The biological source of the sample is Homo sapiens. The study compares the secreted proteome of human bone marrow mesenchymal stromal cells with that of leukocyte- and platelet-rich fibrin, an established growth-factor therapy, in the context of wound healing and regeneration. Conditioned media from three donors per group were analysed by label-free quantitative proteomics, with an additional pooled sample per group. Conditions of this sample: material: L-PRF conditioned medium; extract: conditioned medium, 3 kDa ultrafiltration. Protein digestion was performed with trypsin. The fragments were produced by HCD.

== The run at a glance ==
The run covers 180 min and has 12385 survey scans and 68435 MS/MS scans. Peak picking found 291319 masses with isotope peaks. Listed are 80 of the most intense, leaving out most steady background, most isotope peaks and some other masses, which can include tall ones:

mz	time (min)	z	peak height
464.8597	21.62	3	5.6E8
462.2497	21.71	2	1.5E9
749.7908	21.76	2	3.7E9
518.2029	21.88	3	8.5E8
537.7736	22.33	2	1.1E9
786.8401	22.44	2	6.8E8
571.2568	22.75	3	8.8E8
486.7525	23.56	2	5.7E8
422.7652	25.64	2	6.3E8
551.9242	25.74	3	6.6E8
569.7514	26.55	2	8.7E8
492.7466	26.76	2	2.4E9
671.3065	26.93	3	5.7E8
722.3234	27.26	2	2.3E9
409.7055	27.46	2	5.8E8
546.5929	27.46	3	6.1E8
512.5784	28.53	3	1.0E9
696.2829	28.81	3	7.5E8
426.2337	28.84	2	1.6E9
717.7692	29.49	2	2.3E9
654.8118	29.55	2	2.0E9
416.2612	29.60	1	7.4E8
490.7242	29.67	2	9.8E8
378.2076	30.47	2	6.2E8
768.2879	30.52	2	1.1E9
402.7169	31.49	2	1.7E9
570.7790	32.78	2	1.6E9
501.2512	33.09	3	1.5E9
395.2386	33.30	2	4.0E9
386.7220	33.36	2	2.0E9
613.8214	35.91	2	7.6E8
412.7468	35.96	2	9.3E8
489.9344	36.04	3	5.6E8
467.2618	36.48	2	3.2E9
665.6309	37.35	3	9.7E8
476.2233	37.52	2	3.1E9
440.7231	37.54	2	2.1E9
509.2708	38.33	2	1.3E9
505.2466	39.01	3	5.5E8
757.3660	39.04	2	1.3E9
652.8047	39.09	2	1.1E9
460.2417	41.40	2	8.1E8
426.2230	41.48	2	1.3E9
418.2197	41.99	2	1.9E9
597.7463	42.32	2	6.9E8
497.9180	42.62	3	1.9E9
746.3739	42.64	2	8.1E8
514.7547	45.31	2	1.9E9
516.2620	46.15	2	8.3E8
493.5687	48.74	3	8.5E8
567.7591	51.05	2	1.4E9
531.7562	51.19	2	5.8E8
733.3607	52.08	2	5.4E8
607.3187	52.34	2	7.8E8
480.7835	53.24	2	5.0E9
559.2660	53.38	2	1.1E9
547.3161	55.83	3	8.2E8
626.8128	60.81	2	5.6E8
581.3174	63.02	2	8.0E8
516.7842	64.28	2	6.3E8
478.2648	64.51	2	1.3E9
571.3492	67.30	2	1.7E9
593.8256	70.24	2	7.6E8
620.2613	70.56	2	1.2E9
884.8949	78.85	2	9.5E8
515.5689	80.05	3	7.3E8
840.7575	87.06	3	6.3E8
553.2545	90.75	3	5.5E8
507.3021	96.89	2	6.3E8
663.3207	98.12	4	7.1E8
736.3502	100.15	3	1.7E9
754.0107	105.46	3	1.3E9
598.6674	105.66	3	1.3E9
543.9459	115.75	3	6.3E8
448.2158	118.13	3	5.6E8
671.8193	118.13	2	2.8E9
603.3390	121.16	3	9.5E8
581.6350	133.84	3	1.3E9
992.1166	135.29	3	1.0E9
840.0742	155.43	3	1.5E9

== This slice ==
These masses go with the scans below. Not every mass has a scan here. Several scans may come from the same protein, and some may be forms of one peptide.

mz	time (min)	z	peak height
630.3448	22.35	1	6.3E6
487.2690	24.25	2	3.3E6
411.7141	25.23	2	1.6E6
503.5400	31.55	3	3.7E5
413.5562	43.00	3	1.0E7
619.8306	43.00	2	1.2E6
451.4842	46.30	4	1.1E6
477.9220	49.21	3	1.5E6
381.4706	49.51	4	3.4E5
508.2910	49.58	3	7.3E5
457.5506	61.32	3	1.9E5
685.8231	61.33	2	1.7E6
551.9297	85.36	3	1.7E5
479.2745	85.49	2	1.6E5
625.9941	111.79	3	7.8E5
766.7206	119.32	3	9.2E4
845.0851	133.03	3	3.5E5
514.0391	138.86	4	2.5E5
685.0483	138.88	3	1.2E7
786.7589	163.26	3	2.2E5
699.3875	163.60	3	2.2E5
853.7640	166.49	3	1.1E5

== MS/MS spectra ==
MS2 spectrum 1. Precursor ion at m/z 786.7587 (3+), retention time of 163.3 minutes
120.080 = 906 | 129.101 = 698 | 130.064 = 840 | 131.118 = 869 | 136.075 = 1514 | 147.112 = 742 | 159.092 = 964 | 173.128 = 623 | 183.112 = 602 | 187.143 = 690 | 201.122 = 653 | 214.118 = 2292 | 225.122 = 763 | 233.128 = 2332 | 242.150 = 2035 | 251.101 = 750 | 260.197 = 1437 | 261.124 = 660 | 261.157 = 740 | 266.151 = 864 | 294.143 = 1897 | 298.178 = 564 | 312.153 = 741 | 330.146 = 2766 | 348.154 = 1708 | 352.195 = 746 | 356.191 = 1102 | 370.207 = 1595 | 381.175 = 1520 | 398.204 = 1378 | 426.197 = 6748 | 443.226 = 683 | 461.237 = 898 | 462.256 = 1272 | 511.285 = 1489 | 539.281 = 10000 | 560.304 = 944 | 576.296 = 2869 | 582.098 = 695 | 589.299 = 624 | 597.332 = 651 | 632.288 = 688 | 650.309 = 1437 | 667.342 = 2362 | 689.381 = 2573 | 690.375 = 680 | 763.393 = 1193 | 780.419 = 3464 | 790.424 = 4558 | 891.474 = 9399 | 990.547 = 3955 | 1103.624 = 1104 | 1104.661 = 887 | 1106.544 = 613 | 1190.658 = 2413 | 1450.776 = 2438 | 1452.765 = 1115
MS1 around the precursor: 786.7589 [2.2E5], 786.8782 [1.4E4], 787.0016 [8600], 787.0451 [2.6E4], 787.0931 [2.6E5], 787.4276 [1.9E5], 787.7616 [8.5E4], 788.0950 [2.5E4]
Fragment assignments: y1-H2O (129.101), Y immonium (136.075), y1 (147.112), TV-CO internal (173.128), TV-H2O internal (183.112), TV internal (201.122), VN internal (214.118), PY-CO internal (233.128), LQ internal (242.150), YS internal (251.101), y2 (260.197), PY internal (261.124), b3-H2O (294.143), b3 (312.153), PYS-H2O internal (330.146), PYS internal (348.154), NLQ internal (356.191), QLQ internal (370.207), a4 (398.204), b4 (426.197), PYSL internal (461.237), y4 (462.256), a5 (511.285), b5 (539.281), PYSLV internal (560.304), y5 (576.296), b6-NH3 (650.309), b6 (667.342), y6 (689.381), b7-NH3 (763.393), b7 (780.419), y7 (790.424), y8 (891.474), y9 (990.547), y10 (1103.624), y11 (1190.658), y13 (1450.776)
Peptide matches:
  [Gln->pyro-Glu]-QTVNLQLQPYSLVTTLNSDLK, probability 99%
Protein: Apolipoprotein B-100 (APOB, P04114)

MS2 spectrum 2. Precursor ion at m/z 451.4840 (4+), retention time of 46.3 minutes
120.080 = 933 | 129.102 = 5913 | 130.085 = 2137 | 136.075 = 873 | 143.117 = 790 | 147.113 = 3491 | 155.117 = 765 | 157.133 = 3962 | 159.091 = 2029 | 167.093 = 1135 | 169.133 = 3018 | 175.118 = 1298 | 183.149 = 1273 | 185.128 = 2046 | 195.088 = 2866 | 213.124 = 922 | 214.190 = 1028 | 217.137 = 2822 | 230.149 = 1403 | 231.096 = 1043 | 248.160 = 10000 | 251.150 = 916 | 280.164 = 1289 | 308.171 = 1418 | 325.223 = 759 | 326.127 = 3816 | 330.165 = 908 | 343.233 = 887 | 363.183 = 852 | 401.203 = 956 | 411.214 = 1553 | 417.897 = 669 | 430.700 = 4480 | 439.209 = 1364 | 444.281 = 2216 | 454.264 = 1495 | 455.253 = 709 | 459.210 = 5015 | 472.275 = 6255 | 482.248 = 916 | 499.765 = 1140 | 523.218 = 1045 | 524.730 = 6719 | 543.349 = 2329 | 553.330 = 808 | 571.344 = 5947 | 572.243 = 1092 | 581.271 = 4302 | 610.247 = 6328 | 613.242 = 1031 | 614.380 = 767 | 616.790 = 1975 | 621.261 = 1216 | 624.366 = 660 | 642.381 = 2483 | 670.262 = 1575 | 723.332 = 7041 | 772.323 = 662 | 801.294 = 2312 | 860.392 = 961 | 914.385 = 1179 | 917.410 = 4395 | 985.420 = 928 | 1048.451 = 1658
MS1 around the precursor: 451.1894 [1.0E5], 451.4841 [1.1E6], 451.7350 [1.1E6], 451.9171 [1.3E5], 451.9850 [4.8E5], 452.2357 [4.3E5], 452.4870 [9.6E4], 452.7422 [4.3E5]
Fragment assignments: y1-H2O (129.102), y1-NH3 (130.085), y1 (147.113), AL-CO internal (157.133), GH-CO internal (167.093), AL internal (185.128), GH internal (195.088), a2 (214.190), y2-H2O (230.149), TE internal (231.096), y2 (248.160), HL internal (251.150), GHL internal (308.171), b3-H2O (325.223), MGH internal (326.127), TEV internal (330.165), b3 (343.233), y3 (363.183), TEVA internal (401.203), y7++ (430.700), LMGH internal (439.209), a4 (444.281), b4-H2O (454.264), b4-NH3 (455.253), y8++ (459.210), b4 (472.275), y4 (523.218), y9++ (524.730), a5 (543.349), b5-H2O (553.330), b5 (571.344), y10++ (581.271), y5 (610.247), y11++ (616.790), b6-H2O (624.366), b6 (642.381), y6 (723.332), y7 (860.392), y8 (917.410), y9 (1048.451)
Peptide matches:
  KITEVALMGHLSC[Carbamidomethyl]DTK, probability 99%
Protein: Apolipoprotein B-100 (APOB, P04114)

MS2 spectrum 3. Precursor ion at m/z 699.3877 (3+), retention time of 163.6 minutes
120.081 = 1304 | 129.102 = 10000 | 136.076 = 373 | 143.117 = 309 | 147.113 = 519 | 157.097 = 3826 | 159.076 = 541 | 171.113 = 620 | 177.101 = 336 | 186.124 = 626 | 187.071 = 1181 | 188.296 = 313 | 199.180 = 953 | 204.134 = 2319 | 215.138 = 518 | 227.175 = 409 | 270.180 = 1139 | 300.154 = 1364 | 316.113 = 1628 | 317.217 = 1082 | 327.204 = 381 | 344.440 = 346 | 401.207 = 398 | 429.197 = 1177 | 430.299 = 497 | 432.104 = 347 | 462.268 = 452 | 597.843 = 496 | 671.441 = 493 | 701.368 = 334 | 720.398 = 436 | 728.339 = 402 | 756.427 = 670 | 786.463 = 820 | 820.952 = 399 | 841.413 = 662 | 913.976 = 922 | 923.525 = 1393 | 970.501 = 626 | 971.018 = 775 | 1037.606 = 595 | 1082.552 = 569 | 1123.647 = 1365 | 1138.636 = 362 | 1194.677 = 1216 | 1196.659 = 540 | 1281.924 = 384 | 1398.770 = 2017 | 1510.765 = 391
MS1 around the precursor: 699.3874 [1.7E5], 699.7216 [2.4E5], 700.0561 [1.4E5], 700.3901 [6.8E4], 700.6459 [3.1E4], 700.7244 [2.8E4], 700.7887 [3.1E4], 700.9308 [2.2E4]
Fragment assignments: F immonium (120.081), a1 (129.102), LG-CO internal (143.117), y1 (147.113), b1 (157.097), AS internal (159.076), LG internal (171.113), y2-H2O (186.124), GE internal (187.071), LL-CO internal (199.180), y2 (204.134), LL internal (227.175), b2 (270.180), LGE internal (300.154), GEE internal (316.113), y3 (317.217), b3 (327.204), LGEE internal (429.197), y4 (430.299), y8++ (462.268), y11++ (597.843), y6 (671.441), y14++ (756.427), y7 (786.463), y15++ (820.952), y17++ (913.976), y8 (923.525), y10 (1123.647), y11 (1194.677), y13 (1398.770)
Peptide matches:
  [Carbamyl]-ILGEELGFASLHDLQLLGK, probability 90%
Protein: Apolipoprotein B-100 (APOB, P04114)

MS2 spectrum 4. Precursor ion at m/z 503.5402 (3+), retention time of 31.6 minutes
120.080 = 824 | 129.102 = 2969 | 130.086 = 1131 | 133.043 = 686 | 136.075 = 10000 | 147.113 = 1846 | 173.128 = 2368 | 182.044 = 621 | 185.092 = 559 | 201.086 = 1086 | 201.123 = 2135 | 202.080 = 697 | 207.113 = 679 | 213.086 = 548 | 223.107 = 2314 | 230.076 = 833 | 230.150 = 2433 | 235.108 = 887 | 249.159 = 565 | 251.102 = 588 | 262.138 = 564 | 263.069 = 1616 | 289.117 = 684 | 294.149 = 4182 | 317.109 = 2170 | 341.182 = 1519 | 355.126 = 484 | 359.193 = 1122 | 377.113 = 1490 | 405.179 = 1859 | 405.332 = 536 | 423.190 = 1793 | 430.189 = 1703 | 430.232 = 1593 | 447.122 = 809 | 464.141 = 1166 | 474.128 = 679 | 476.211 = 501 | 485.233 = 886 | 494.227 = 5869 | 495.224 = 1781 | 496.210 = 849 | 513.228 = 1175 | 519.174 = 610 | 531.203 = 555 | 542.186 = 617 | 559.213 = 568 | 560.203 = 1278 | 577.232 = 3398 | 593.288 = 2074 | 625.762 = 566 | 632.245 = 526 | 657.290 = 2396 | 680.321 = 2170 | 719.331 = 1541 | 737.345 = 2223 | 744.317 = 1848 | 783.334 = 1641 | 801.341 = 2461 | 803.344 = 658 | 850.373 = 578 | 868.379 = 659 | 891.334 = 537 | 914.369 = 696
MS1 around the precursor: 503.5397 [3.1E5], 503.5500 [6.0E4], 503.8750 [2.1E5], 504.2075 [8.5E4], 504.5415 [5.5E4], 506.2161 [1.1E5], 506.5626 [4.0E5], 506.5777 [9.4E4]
Fragment assignments: y1-H2O (129.102), y1-NH3 (130.086), Y immonium (136.075), y1 (147.113), a2 (173.128), AE internal (201.086), b2 (201.123), SN internal (202.080), YA-CO internal (207.113), SY-CO internal (223.107), ND internal (230.076), y2-CH4SO (230.150), YA internal (235.108), SY internal (251.102), DM[Oxidation] internal (263.069), y2 (294.149), SND internal (317.109), y3-CH4SO (359.193), NDM[Oxidation] internal (377.113), y3-H2O (405.179), y3 (423.190), b4 (430.189), y4-CH4SO (430.232), SNDM[Oxidation] internal (464.141), y4-H2O (476.211), y4 (494.227), b5-CH4SO (513.228), y9-H2O++ (531.203), b5-H2O (559.213), b5-NH3 (560.203), b5 (577.232), y5-CH4SO (593.288), y5 (657.290), y6-CH4SO (680.321), y7-CH4SO (737.345), y6 (744.317), y7-H2O (783.334), y7 (801.341), y8-H2O (914.369)
Peptide matches:
  LSNDM[Oxidation]MGSYAEM[Oxidation]K, probability 95%
Protein: Apolipoprotein B-100 (APOB, P04114)

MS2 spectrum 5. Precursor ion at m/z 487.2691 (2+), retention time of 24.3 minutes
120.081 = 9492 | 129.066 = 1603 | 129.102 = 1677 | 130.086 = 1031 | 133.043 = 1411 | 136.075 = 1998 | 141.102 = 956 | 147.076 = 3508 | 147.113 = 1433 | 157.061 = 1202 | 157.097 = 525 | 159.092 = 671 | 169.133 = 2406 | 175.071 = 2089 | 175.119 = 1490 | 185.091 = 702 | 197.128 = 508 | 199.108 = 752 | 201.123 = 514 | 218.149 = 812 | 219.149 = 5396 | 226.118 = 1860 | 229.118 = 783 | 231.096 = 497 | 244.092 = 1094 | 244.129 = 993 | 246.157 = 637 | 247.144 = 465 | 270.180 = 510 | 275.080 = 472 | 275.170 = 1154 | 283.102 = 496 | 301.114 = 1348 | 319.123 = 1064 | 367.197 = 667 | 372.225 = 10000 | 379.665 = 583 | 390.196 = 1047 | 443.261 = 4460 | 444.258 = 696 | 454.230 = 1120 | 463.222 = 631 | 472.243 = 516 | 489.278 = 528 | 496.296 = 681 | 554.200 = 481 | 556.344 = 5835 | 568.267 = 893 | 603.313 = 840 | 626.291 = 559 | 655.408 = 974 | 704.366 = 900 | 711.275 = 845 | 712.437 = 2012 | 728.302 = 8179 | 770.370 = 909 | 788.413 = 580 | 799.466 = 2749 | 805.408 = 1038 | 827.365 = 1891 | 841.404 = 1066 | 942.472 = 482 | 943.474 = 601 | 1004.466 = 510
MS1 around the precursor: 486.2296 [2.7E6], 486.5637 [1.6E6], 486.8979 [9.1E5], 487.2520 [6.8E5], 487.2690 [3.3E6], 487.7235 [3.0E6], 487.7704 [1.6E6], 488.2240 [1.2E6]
Fragment assignments: y1-H2O (129.102), y1-NH3 (130.086), a2 (147.076), y1 (147.113), b2-H2O (157.061), b2 (175.071), y2-NH3 (201.123), y2 (218.149), APG internal (226.118), b3-H2O (244.092), SGV internal (244.129), GVI internal (270.180), y3 (275.170), b4-H2O (301.114), b4 (319.123), y4 (372.225), y5 (443.261), y6 (556.344), y7 (655.408), y8 (712.437), y9 (799.466)
Peptide matches:
  SSSGVIAPGAK, probability 99%
Protein: Apolipoprotein B-100 (APOB, P04114)

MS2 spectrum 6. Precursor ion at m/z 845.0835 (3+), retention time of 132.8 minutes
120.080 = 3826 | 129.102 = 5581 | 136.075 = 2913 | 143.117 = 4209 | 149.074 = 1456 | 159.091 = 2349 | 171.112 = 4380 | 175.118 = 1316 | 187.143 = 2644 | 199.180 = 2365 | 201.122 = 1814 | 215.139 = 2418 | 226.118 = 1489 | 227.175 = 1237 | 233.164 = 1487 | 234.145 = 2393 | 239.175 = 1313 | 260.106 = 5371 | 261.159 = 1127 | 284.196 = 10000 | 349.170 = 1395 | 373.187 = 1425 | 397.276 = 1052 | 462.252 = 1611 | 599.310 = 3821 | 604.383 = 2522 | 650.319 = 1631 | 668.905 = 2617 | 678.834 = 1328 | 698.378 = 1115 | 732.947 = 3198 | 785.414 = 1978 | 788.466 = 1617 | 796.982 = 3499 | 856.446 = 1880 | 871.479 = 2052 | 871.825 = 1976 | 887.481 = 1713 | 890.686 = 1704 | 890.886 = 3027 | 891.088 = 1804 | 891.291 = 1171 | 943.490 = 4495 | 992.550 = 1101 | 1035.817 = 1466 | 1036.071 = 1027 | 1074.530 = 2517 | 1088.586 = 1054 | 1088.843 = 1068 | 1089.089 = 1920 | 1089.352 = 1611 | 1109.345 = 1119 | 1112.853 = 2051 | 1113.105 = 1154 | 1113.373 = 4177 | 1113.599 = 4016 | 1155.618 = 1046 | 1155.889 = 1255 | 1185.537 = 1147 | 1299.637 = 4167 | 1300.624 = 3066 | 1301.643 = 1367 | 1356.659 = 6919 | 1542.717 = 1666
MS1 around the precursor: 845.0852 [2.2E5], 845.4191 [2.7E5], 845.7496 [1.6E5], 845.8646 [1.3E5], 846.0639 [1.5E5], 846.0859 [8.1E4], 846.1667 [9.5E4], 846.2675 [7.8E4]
Fragment assignments: F immonium (120.080), y1-H2O (129.102), a2 (143.117), W immonium (159.091), b2 (171.112), LL-CO internal (199.180), PQ internal (226.118), LL internal (227.175), IF-CO internal (233.164), y2 (234.145), QM internal (260.106), IF internal (261.159), b3 (284.196), y3 (349.170), b4 (397.276), y4 (462.252), y5 (599.310), y12++ (650.319), y13++ (678.834), y6 (698.378), y7 (785.414), y8 (856.446), y9 (943.490), y10 (1074.530), y11-NH3 (1185.537), y12 (1299.637), y13 (1356.659), y14 (1542.717)
Peptide matches:
  GLLIFDASSSWGPQMSASVHLDSK, probability 99%
Protein: Apolipoprotein B-100 (APOB, P04114)

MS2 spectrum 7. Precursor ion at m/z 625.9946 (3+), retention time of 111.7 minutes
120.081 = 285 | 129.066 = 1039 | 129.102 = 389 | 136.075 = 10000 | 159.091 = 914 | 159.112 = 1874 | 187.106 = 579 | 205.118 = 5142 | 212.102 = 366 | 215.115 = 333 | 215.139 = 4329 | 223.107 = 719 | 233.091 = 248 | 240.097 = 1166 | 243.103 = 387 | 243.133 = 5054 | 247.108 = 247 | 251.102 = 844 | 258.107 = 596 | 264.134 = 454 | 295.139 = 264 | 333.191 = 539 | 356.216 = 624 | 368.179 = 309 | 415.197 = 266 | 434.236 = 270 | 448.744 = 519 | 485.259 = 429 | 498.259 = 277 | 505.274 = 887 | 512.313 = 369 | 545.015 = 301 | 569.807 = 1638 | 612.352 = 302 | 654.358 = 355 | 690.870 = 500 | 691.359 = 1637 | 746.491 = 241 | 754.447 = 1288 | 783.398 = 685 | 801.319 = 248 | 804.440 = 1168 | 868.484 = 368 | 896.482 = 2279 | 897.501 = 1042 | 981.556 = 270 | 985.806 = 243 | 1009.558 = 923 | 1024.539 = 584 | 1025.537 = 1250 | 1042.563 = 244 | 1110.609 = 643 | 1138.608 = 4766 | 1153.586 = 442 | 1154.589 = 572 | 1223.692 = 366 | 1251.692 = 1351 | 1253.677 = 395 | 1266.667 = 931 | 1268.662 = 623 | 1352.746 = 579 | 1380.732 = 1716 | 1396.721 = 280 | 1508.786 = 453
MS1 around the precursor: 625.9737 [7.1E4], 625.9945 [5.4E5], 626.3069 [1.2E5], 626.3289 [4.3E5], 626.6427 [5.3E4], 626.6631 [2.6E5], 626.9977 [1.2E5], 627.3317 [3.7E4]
Fragment assignments: Y immonium (136.075), y2-H2O (187.106), y2 (205.118), a2 (215.139), YS-CO internal (223.107), YS-H2O internal (233.091), EQ-H2O internal (240.097), b2 (243.133), YS internal (251.102), EQ internal (258.107), b3 (356.216), y3 (368.179), b4 (485.259), b10++ (569.807), b12++ (690.870), b6 (754.447), b9 (1009.558), a10 (1110.609), b10 (1138.608), a11 (1223.692), b11 (1251.692), a12 (1352.746), b12 (1380.732), b13 (1508.786)
Peptide matches:
  LELELRPTGEIEQYSV, probability 99%
Protein: Apolipoprotein B-100 (APOB, P04114)

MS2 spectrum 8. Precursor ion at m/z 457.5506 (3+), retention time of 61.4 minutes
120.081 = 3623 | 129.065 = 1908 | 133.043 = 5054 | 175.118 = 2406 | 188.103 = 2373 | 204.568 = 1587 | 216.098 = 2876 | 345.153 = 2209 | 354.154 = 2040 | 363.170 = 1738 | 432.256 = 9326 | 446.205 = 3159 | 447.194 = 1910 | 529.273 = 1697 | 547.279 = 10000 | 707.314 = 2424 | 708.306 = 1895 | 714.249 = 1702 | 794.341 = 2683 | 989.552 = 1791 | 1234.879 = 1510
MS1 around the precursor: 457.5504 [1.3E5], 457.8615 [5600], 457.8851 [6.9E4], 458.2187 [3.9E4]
Fragment assignments: F immonium (120.081), C(cam) immonium (133.043), y1 (175.118), a2 (188.103), b2 (216.098), b3-H2O (345.153), y6++ (354.154), b3 (363.170), y4 (432.256), b4-H2O (446.205), b4-NH3 (447.194), y5-H2O (529.273), y5 (547.279), y6 (707.314), y7 (794.341)
Peptide matches:
  NTFTLSC[Carbamidomethyl]DGSLR, probability 99%
Protein: Apolipoprotein B-100 (APOB, P04114)

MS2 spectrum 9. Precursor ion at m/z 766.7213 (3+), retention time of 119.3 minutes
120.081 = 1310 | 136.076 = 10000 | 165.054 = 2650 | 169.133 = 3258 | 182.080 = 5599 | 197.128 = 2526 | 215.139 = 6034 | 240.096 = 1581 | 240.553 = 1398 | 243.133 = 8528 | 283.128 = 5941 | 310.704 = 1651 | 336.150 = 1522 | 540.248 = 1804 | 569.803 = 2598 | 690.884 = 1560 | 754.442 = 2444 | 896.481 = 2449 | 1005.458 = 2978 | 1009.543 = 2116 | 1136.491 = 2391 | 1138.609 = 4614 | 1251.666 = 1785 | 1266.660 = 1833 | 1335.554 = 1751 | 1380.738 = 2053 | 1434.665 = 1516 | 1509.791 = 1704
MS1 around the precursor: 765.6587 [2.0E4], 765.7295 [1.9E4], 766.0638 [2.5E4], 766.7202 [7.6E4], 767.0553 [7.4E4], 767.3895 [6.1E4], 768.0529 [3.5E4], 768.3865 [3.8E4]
Against scan 7, this peptide measures about 422.18 Da heavier. Shared peaks include scan 7's b2, b6, b10, b10++ and b12.
Fragment assignments: Y immonium (136.076), y1 (182.080), a2 (215.139), b2 (243.133), y2 (283.128), y3-H2O (336.150), b10++ (569.803), b6 (754.442), b10 (1138.609), b12 (1380.738)
Peptide matches:
  LELELRPTGEIEQYSVSATY, probability 90%
Protein: Apolipoprotein B-100 (APOB, P04114)

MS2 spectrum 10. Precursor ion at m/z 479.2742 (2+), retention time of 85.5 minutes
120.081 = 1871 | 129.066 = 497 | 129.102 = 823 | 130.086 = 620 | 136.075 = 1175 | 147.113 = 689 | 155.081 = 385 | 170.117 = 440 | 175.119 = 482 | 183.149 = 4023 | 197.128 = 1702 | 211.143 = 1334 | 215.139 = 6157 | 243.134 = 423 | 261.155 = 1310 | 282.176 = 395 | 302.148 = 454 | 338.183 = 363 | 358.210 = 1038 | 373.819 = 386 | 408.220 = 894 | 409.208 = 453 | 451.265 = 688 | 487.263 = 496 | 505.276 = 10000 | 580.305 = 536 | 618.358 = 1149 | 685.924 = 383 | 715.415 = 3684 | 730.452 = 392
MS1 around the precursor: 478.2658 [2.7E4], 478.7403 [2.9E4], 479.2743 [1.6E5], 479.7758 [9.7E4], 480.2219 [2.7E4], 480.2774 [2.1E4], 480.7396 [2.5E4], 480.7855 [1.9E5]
Fragment assignments: F immonium (120.081), y1-H2O (129.102), y1-NH3 (130.086), y1 (147.113), IP-CO internal (183.149), IP internal (211.143), a2 (215.139), b2 (243.134), y3 (261.155), PFG internal (302.148), y7++ (358.210), y4 (408.220), y5 (505.276), y6 (618.358), y7 (715.415)
Peptide matches:
  EIPLPFGGK, probability 99%
Protein: Apolipoprotein B-100 (APOB, P04114)

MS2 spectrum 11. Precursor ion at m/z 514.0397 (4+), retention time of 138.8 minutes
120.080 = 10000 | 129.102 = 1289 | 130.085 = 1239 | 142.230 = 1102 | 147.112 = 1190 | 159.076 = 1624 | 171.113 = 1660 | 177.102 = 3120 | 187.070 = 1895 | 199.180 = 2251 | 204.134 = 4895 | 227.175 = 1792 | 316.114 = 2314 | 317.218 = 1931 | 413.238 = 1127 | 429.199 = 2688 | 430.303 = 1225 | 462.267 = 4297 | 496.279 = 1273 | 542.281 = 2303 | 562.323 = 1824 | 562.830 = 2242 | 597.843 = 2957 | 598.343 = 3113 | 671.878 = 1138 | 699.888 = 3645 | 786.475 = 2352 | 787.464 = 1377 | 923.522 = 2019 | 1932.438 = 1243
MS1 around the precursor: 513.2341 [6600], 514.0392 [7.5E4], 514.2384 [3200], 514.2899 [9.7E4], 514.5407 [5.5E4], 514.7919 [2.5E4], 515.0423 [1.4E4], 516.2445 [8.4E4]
Relative to scan 3, the neutral mass is about 43.01 Da lighter. The peaks in common include that scan's y1, y2, y3, y4, y7, y8, y8++ and y11++. Shifted by that mass: that scan's b2 to 227.175.
Fragment assignments: F immonium (120.080), y1-H2O (129.102), y1-NH3 (130.085), y1 (147.112), AS internal (159.076), LG internal (171.113), GE internal (187.070), a2 (199.180), y2 (204.134), b2 (227.175), GEE internal (316.114), y3 (317.218), b4 (413.238), LGEE internal (429.199), y4 (430.303), y8++ (462.267), b5 (542.281), y10++ (562.323), y10++ isotope (562.830), y11++ (597.843), y11++ isotope (598.343), y13++ (699.888), y7 (786.475), y8 (923.522)
Peptide matches:
  ILGEELGFASLHDLQLLGK, probability 99%
Protein: Apolipoprotein B-100 (APOB, P04114)

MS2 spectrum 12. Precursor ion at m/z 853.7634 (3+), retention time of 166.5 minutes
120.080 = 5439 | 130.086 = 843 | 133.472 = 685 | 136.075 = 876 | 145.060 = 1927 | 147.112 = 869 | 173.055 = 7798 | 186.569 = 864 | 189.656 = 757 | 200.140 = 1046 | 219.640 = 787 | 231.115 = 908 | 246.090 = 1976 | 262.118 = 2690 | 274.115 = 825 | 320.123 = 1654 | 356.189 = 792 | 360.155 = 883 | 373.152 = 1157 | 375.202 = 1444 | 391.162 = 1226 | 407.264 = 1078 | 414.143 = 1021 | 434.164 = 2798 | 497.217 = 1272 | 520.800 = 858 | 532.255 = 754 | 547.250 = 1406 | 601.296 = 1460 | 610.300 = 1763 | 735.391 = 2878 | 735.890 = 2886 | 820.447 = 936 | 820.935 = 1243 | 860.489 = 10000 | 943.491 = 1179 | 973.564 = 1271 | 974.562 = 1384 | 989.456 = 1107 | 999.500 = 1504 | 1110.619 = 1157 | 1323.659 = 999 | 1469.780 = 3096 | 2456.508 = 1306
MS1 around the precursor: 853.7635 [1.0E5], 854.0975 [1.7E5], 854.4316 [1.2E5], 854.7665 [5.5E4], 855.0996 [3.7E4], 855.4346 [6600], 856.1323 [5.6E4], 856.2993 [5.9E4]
Fragment assignments: F immonium (120.080), y1-NH3 (130.086), a1 (145.060), y1 (147.112), b1 (173.055), NM internal (246.090), FN internal (262.118), b2 (320.123), NLQ internal (356.189), PDF internal (360.155), FNL internal (375.202), y3 (407.264), b3 (434.164), b4 (547.250), PENLF internal (601.296), PDFHI internal (610.300), y12++ (735.391), y12++ isotope (735.890), y14++ (820.447), y7 (860.489), y8 (973.564), y8 isotope (974.562), y9 (1110.619), y12 (1469.780)
Peptide matches:
  [Carbamyl]-EFNLQNMGLPDFHIPENLFLK, probability 90%
Protein: Apolipoprotein B-100 (APOB, P04114)

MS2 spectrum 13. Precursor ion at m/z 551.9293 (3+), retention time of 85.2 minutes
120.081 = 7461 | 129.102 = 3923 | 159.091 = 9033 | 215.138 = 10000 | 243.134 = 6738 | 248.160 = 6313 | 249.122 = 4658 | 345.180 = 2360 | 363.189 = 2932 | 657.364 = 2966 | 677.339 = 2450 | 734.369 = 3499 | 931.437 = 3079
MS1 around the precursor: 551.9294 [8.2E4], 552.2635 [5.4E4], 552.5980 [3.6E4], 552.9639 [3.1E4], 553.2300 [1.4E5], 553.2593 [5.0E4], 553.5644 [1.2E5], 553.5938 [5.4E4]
Fragment assignments: F immonium (120.081), y1-H2O (129.102), W immonium (159.091), a2 (215.138), b2 (243.134), y2 (248.160), y3-H2O (345.180), y3 (363.189), y6 (677.339), y7 (734.369), y9-H2O (931.437)
Peptide matches:
  IEFEWNTGTNVDTK, probability 90%
Protein: Apolipoprotein B-100 (APOB, P04114)

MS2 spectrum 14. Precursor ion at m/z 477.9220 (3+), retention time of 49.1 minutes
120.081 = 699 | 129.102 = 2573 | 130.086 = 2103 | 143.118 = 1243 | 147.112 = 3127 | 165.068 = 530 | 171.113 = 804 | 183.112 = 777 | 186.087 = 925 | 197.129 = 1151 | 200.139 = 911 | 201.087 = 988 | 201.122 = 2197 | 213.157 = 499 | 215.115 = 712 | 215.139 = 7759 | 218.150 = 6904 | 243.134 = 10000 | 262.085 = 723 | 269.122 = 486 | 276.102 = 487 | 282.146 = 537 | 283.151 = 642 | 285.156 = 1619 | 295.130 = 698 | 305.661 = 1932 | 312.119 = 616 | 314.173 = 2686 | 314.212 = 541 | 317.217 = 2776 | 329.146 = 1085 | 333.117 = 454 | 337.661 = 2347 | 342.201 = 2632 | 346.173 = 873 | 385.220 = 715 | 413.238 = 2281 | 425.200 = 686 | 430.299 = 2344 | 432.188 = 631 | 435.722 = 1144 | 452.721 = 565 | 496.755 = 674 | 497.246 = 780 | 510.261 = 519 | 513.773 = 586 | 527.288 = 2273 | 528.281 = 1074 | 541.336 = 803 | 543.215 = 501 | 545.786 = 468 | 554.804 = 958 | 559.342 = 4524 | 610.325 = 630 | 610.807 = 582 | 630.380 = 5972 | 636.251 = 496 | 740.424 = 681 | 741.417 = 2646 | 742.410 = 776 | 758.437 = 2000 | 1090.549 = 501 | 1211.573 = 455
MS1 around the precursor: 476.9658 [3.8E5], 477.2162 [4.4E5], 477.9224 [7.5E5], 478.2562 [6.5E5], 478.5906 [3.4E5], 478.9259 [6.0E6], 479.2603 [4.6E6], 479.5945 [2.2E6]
Fragment assignments: y1-H2O (129.102), y1-NH3 (130.086), VA-CO internal (143.118), y1 (147.112), VA internal (171.113), AN internal (186.087), y2-H2O (200.139), AE internal (201.087), y2-NH3 (201.122), LV internal (213.157), a2 (215.139), y2 (218.150), b2 (243.134), NM[Oxidation] internal (262.085), M[Oxidation]Q internal (276.102), VAN internal (285.156), y3 (317.217), QAE internal (329.146), b3 (342.201), b4 (413.238), y4 (430.299), VANM[Oxidation] internal (432.188), y9++ (510.261), y5-H2O (541.336), y10++ (545.786), y5 (559.342), y6 (630.380), y7-H2O (740.424), y7-NH3 (741.417), y7 (758.437), y10 (1090.549)
Peptide matches:
  LEVANM[Oxidation]QAELVAK, probability 99%
Protein: Apolipoprotein B-100 (APOB, P04114)

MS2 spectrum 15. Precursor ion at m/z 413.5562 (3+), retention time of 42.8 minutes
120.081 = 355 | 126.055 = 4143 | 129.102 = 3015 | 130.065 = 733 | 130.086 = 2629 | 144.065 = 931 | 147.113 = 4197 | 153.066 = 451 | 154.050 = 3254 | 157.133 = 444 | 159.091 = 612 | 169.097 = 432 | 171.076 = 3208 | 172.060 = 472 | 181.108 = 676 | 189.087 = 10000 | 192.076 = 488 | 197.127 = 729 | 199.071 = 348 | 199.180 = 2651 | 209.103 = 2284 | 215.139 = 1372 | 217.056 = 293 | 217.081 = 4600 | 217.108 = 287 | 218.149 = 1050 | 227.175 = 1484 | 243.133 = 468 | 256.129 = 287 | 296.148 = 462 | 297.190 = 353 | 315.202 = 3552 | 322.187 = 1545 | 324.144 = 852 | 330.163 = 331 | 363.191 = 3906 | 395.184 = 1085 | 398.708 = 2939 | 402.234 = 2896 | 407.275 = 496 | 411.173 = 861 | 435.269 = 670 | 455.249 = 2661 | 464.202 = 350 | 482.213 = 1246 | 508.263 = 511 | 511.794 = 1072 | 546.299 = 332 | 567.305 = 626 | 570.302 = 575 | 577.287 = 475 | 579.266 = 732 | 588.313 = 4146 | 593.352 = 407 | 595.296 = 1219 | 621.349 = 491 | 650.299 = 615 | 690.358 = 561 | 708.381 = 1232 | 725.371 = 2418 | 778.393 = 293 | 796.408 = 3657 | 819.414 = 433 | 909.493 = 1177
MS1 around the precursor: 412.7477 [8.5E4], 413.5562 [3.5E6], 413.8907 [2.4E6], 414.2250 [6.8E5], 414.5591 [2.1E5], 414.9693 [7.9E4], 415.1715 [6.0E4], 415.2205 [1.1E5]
Fragment assignments: y1-H2O (129.102), y1-NH3 (130.086), y1 (147.113), W immonium (159.091), PA internal (169.097), AH-CO internal (181.108), a2 (189.087), b2-H2O (199.071), IL-CO internal (199.180), AH internal (209.103), EI-CO internal (215.139), b2 (217.081), y2 (218.149), IL internal (227.175), EI internal (243.133), SPA internal (256.129), HW-CO internal (296.148), y3-H2O (297.190), y3 (315.202), LAH internal (322.187), HW internal (324.144), b3 (330.163), y6++ (363.191), AHW internal (395.184), y7++ (398.708), y4 (402.234), ILAH internal (435.269), y8++ (455.249), AHWS internal (482.213), LAHW internal (508.263), y9++ (511.794), y10-H2O++ (567.305), y5-H2O (570.302), y5 (588.313), y6 (725.371), y7-H2O (778.393), y7 (796.408), b7-H2O (819.414), y8 (909.493)
Peptide matches:
  SEILAHWSPAK, probability 99%
Protein: Apolipoprotein B-100 (APOB, P04114)

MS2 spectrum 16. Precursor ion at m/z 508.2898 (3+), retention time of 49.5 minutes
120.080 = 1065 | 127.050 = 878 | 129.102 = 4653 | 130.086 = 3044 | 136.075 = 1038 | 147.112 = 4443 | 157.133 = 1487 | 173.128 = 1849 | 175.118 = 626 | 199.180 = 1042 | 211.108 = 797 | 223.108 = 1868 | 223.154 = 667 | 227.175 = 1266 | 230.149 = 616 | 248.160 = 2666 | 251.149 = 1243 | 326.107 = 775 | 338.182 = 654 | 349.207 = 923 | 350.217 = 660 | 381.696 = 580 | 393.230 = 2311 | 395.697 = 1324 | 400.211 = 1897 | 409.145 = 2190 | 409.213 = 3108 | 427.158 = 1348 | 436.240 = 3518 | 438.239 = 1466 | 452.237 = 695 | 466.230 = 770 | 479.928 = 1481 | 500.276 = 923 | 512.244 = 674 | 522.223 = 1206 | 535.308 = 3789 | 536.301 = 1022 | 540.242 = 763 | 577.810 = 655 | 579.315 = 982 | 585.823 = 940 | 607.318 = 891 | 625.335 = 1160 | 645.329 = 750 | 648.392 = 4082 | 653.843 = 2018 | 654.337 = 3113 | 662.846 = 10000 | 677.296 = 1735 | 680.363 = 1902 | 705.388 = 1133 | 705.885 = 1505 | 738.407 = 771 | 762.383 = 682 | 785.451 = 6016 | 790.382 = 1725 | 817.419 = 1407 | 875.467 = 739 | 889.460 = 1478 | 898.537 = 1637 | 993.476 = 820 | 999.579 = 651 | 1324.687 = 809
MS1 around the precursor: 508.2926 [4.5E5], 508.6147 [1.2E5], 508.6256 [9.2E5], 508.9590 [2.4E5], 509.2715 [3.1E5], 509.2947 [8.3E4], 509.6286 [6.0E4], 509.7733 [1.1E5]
Fragment assignments: S[Dehydrated]G internal (127.050), y1-H2O (129.102), y1-NH3 (130.086), y1 (147.112), a2 (199.180), LH-CO internal (223.154), b2 (227.175), y2-H2O (230.149), y2 (248.160), LH internal (251.149), y3 (349.207), HLV internal (350.217), y7++ (393.230), y4 (436.240), b9++ (438.239), y5 (535.308), b12-NH3++ (579.315), y11++ (585.823), b7-H2O (607.318), b7 (625.335), y6 (648.392), b14-NH3++ (680.363), y14++ (705.388), y14++ isotope (705.885), b8 (738.407), y7 (785.451), b9 (875.467), y8 (898.537), y9 (999.579)
Peptide matches:
  LLS[Dehydrated]GGNTLHLVSTTK, probability 85%
  another sequence or form, probability 15%
Protein: Apolipoprotein B-100 (APOB, P04114)

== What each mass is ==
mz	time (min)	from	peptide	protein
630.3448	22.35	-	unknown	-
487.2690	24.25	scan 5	SSSGVIAPGAK	APOB
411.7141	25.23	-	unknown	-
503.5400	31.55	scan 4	LSNDM[Oxidation]MGSYAEM[Oxidation]K	APOB
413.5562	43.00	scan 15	SEILAHWSPAK	APOB
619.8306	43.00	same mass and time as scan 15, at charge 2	SEILAHWSPAK	APOB
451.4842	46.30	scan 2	KITEVALMGHLSC[Carbamidomethyl]DTK	APOB
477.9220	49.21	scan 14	LEVANM[Oxidation]QAELVAK	APOB
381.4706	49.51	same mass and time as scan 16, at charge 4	LLS[Dehydrated]GGNTLHLVSTTK	APOB
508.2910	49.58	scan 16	LLS[Dehydrated]GGNTLHLVSTTK	APOB
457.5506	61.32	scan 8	NTFTLSC[Carbamidomethyl]DGSLR	APOB
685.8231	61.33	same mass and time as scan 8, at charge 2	NTFTLSC[Carbamidomethyl]DGSLR	APOB
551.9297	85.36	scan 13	IEFEWNTGTNVDTK	APOB
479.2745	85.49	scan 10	EIPLPFGGK	APOB
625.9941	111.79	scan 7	LELELRPTGEIEQYSV	APOB
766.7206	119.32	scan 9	LELELRPTGEIEQYSVSATY	APOB
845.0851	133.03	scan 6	GLLIFDASSSWGPQMSASVHLDSK	APOB
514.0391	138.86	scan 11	ILGEELGFASLHDLQLLGK	APOB
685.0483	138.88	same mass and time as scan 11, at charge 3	ILGEELGFASLHDLQLLGK	APOB
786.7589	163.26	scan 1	[Gln->pyro-Glu]-QTVNLQLQPYSLVTTLNSDLK	APOB
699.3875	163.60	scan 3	[Carbamyl]-ILGEELGFASLHDLQLLGK	APOB
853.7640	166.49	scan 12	[Carbamyl]-EFNLQNMGLPDFHIPENLFLK	APOB

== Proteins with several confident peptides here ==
- Scans 1, 2, 3, 4, 5, 6, 7, 8, 9, 10, 11, 12, 13, 14, 15 and 16: 15 peptides of Apolipoprotein B-100 (APOB, P04114). These scans cover residues 779-797, 849-859, 864-876, 935-949, 1001-1020, 1100-1115, 1135-1145, 1174-1187, 1260-1280, 1297-1305, 1416-1427, 1451-1474, 1738-1750 and 1782-1802 of its 4563 residues.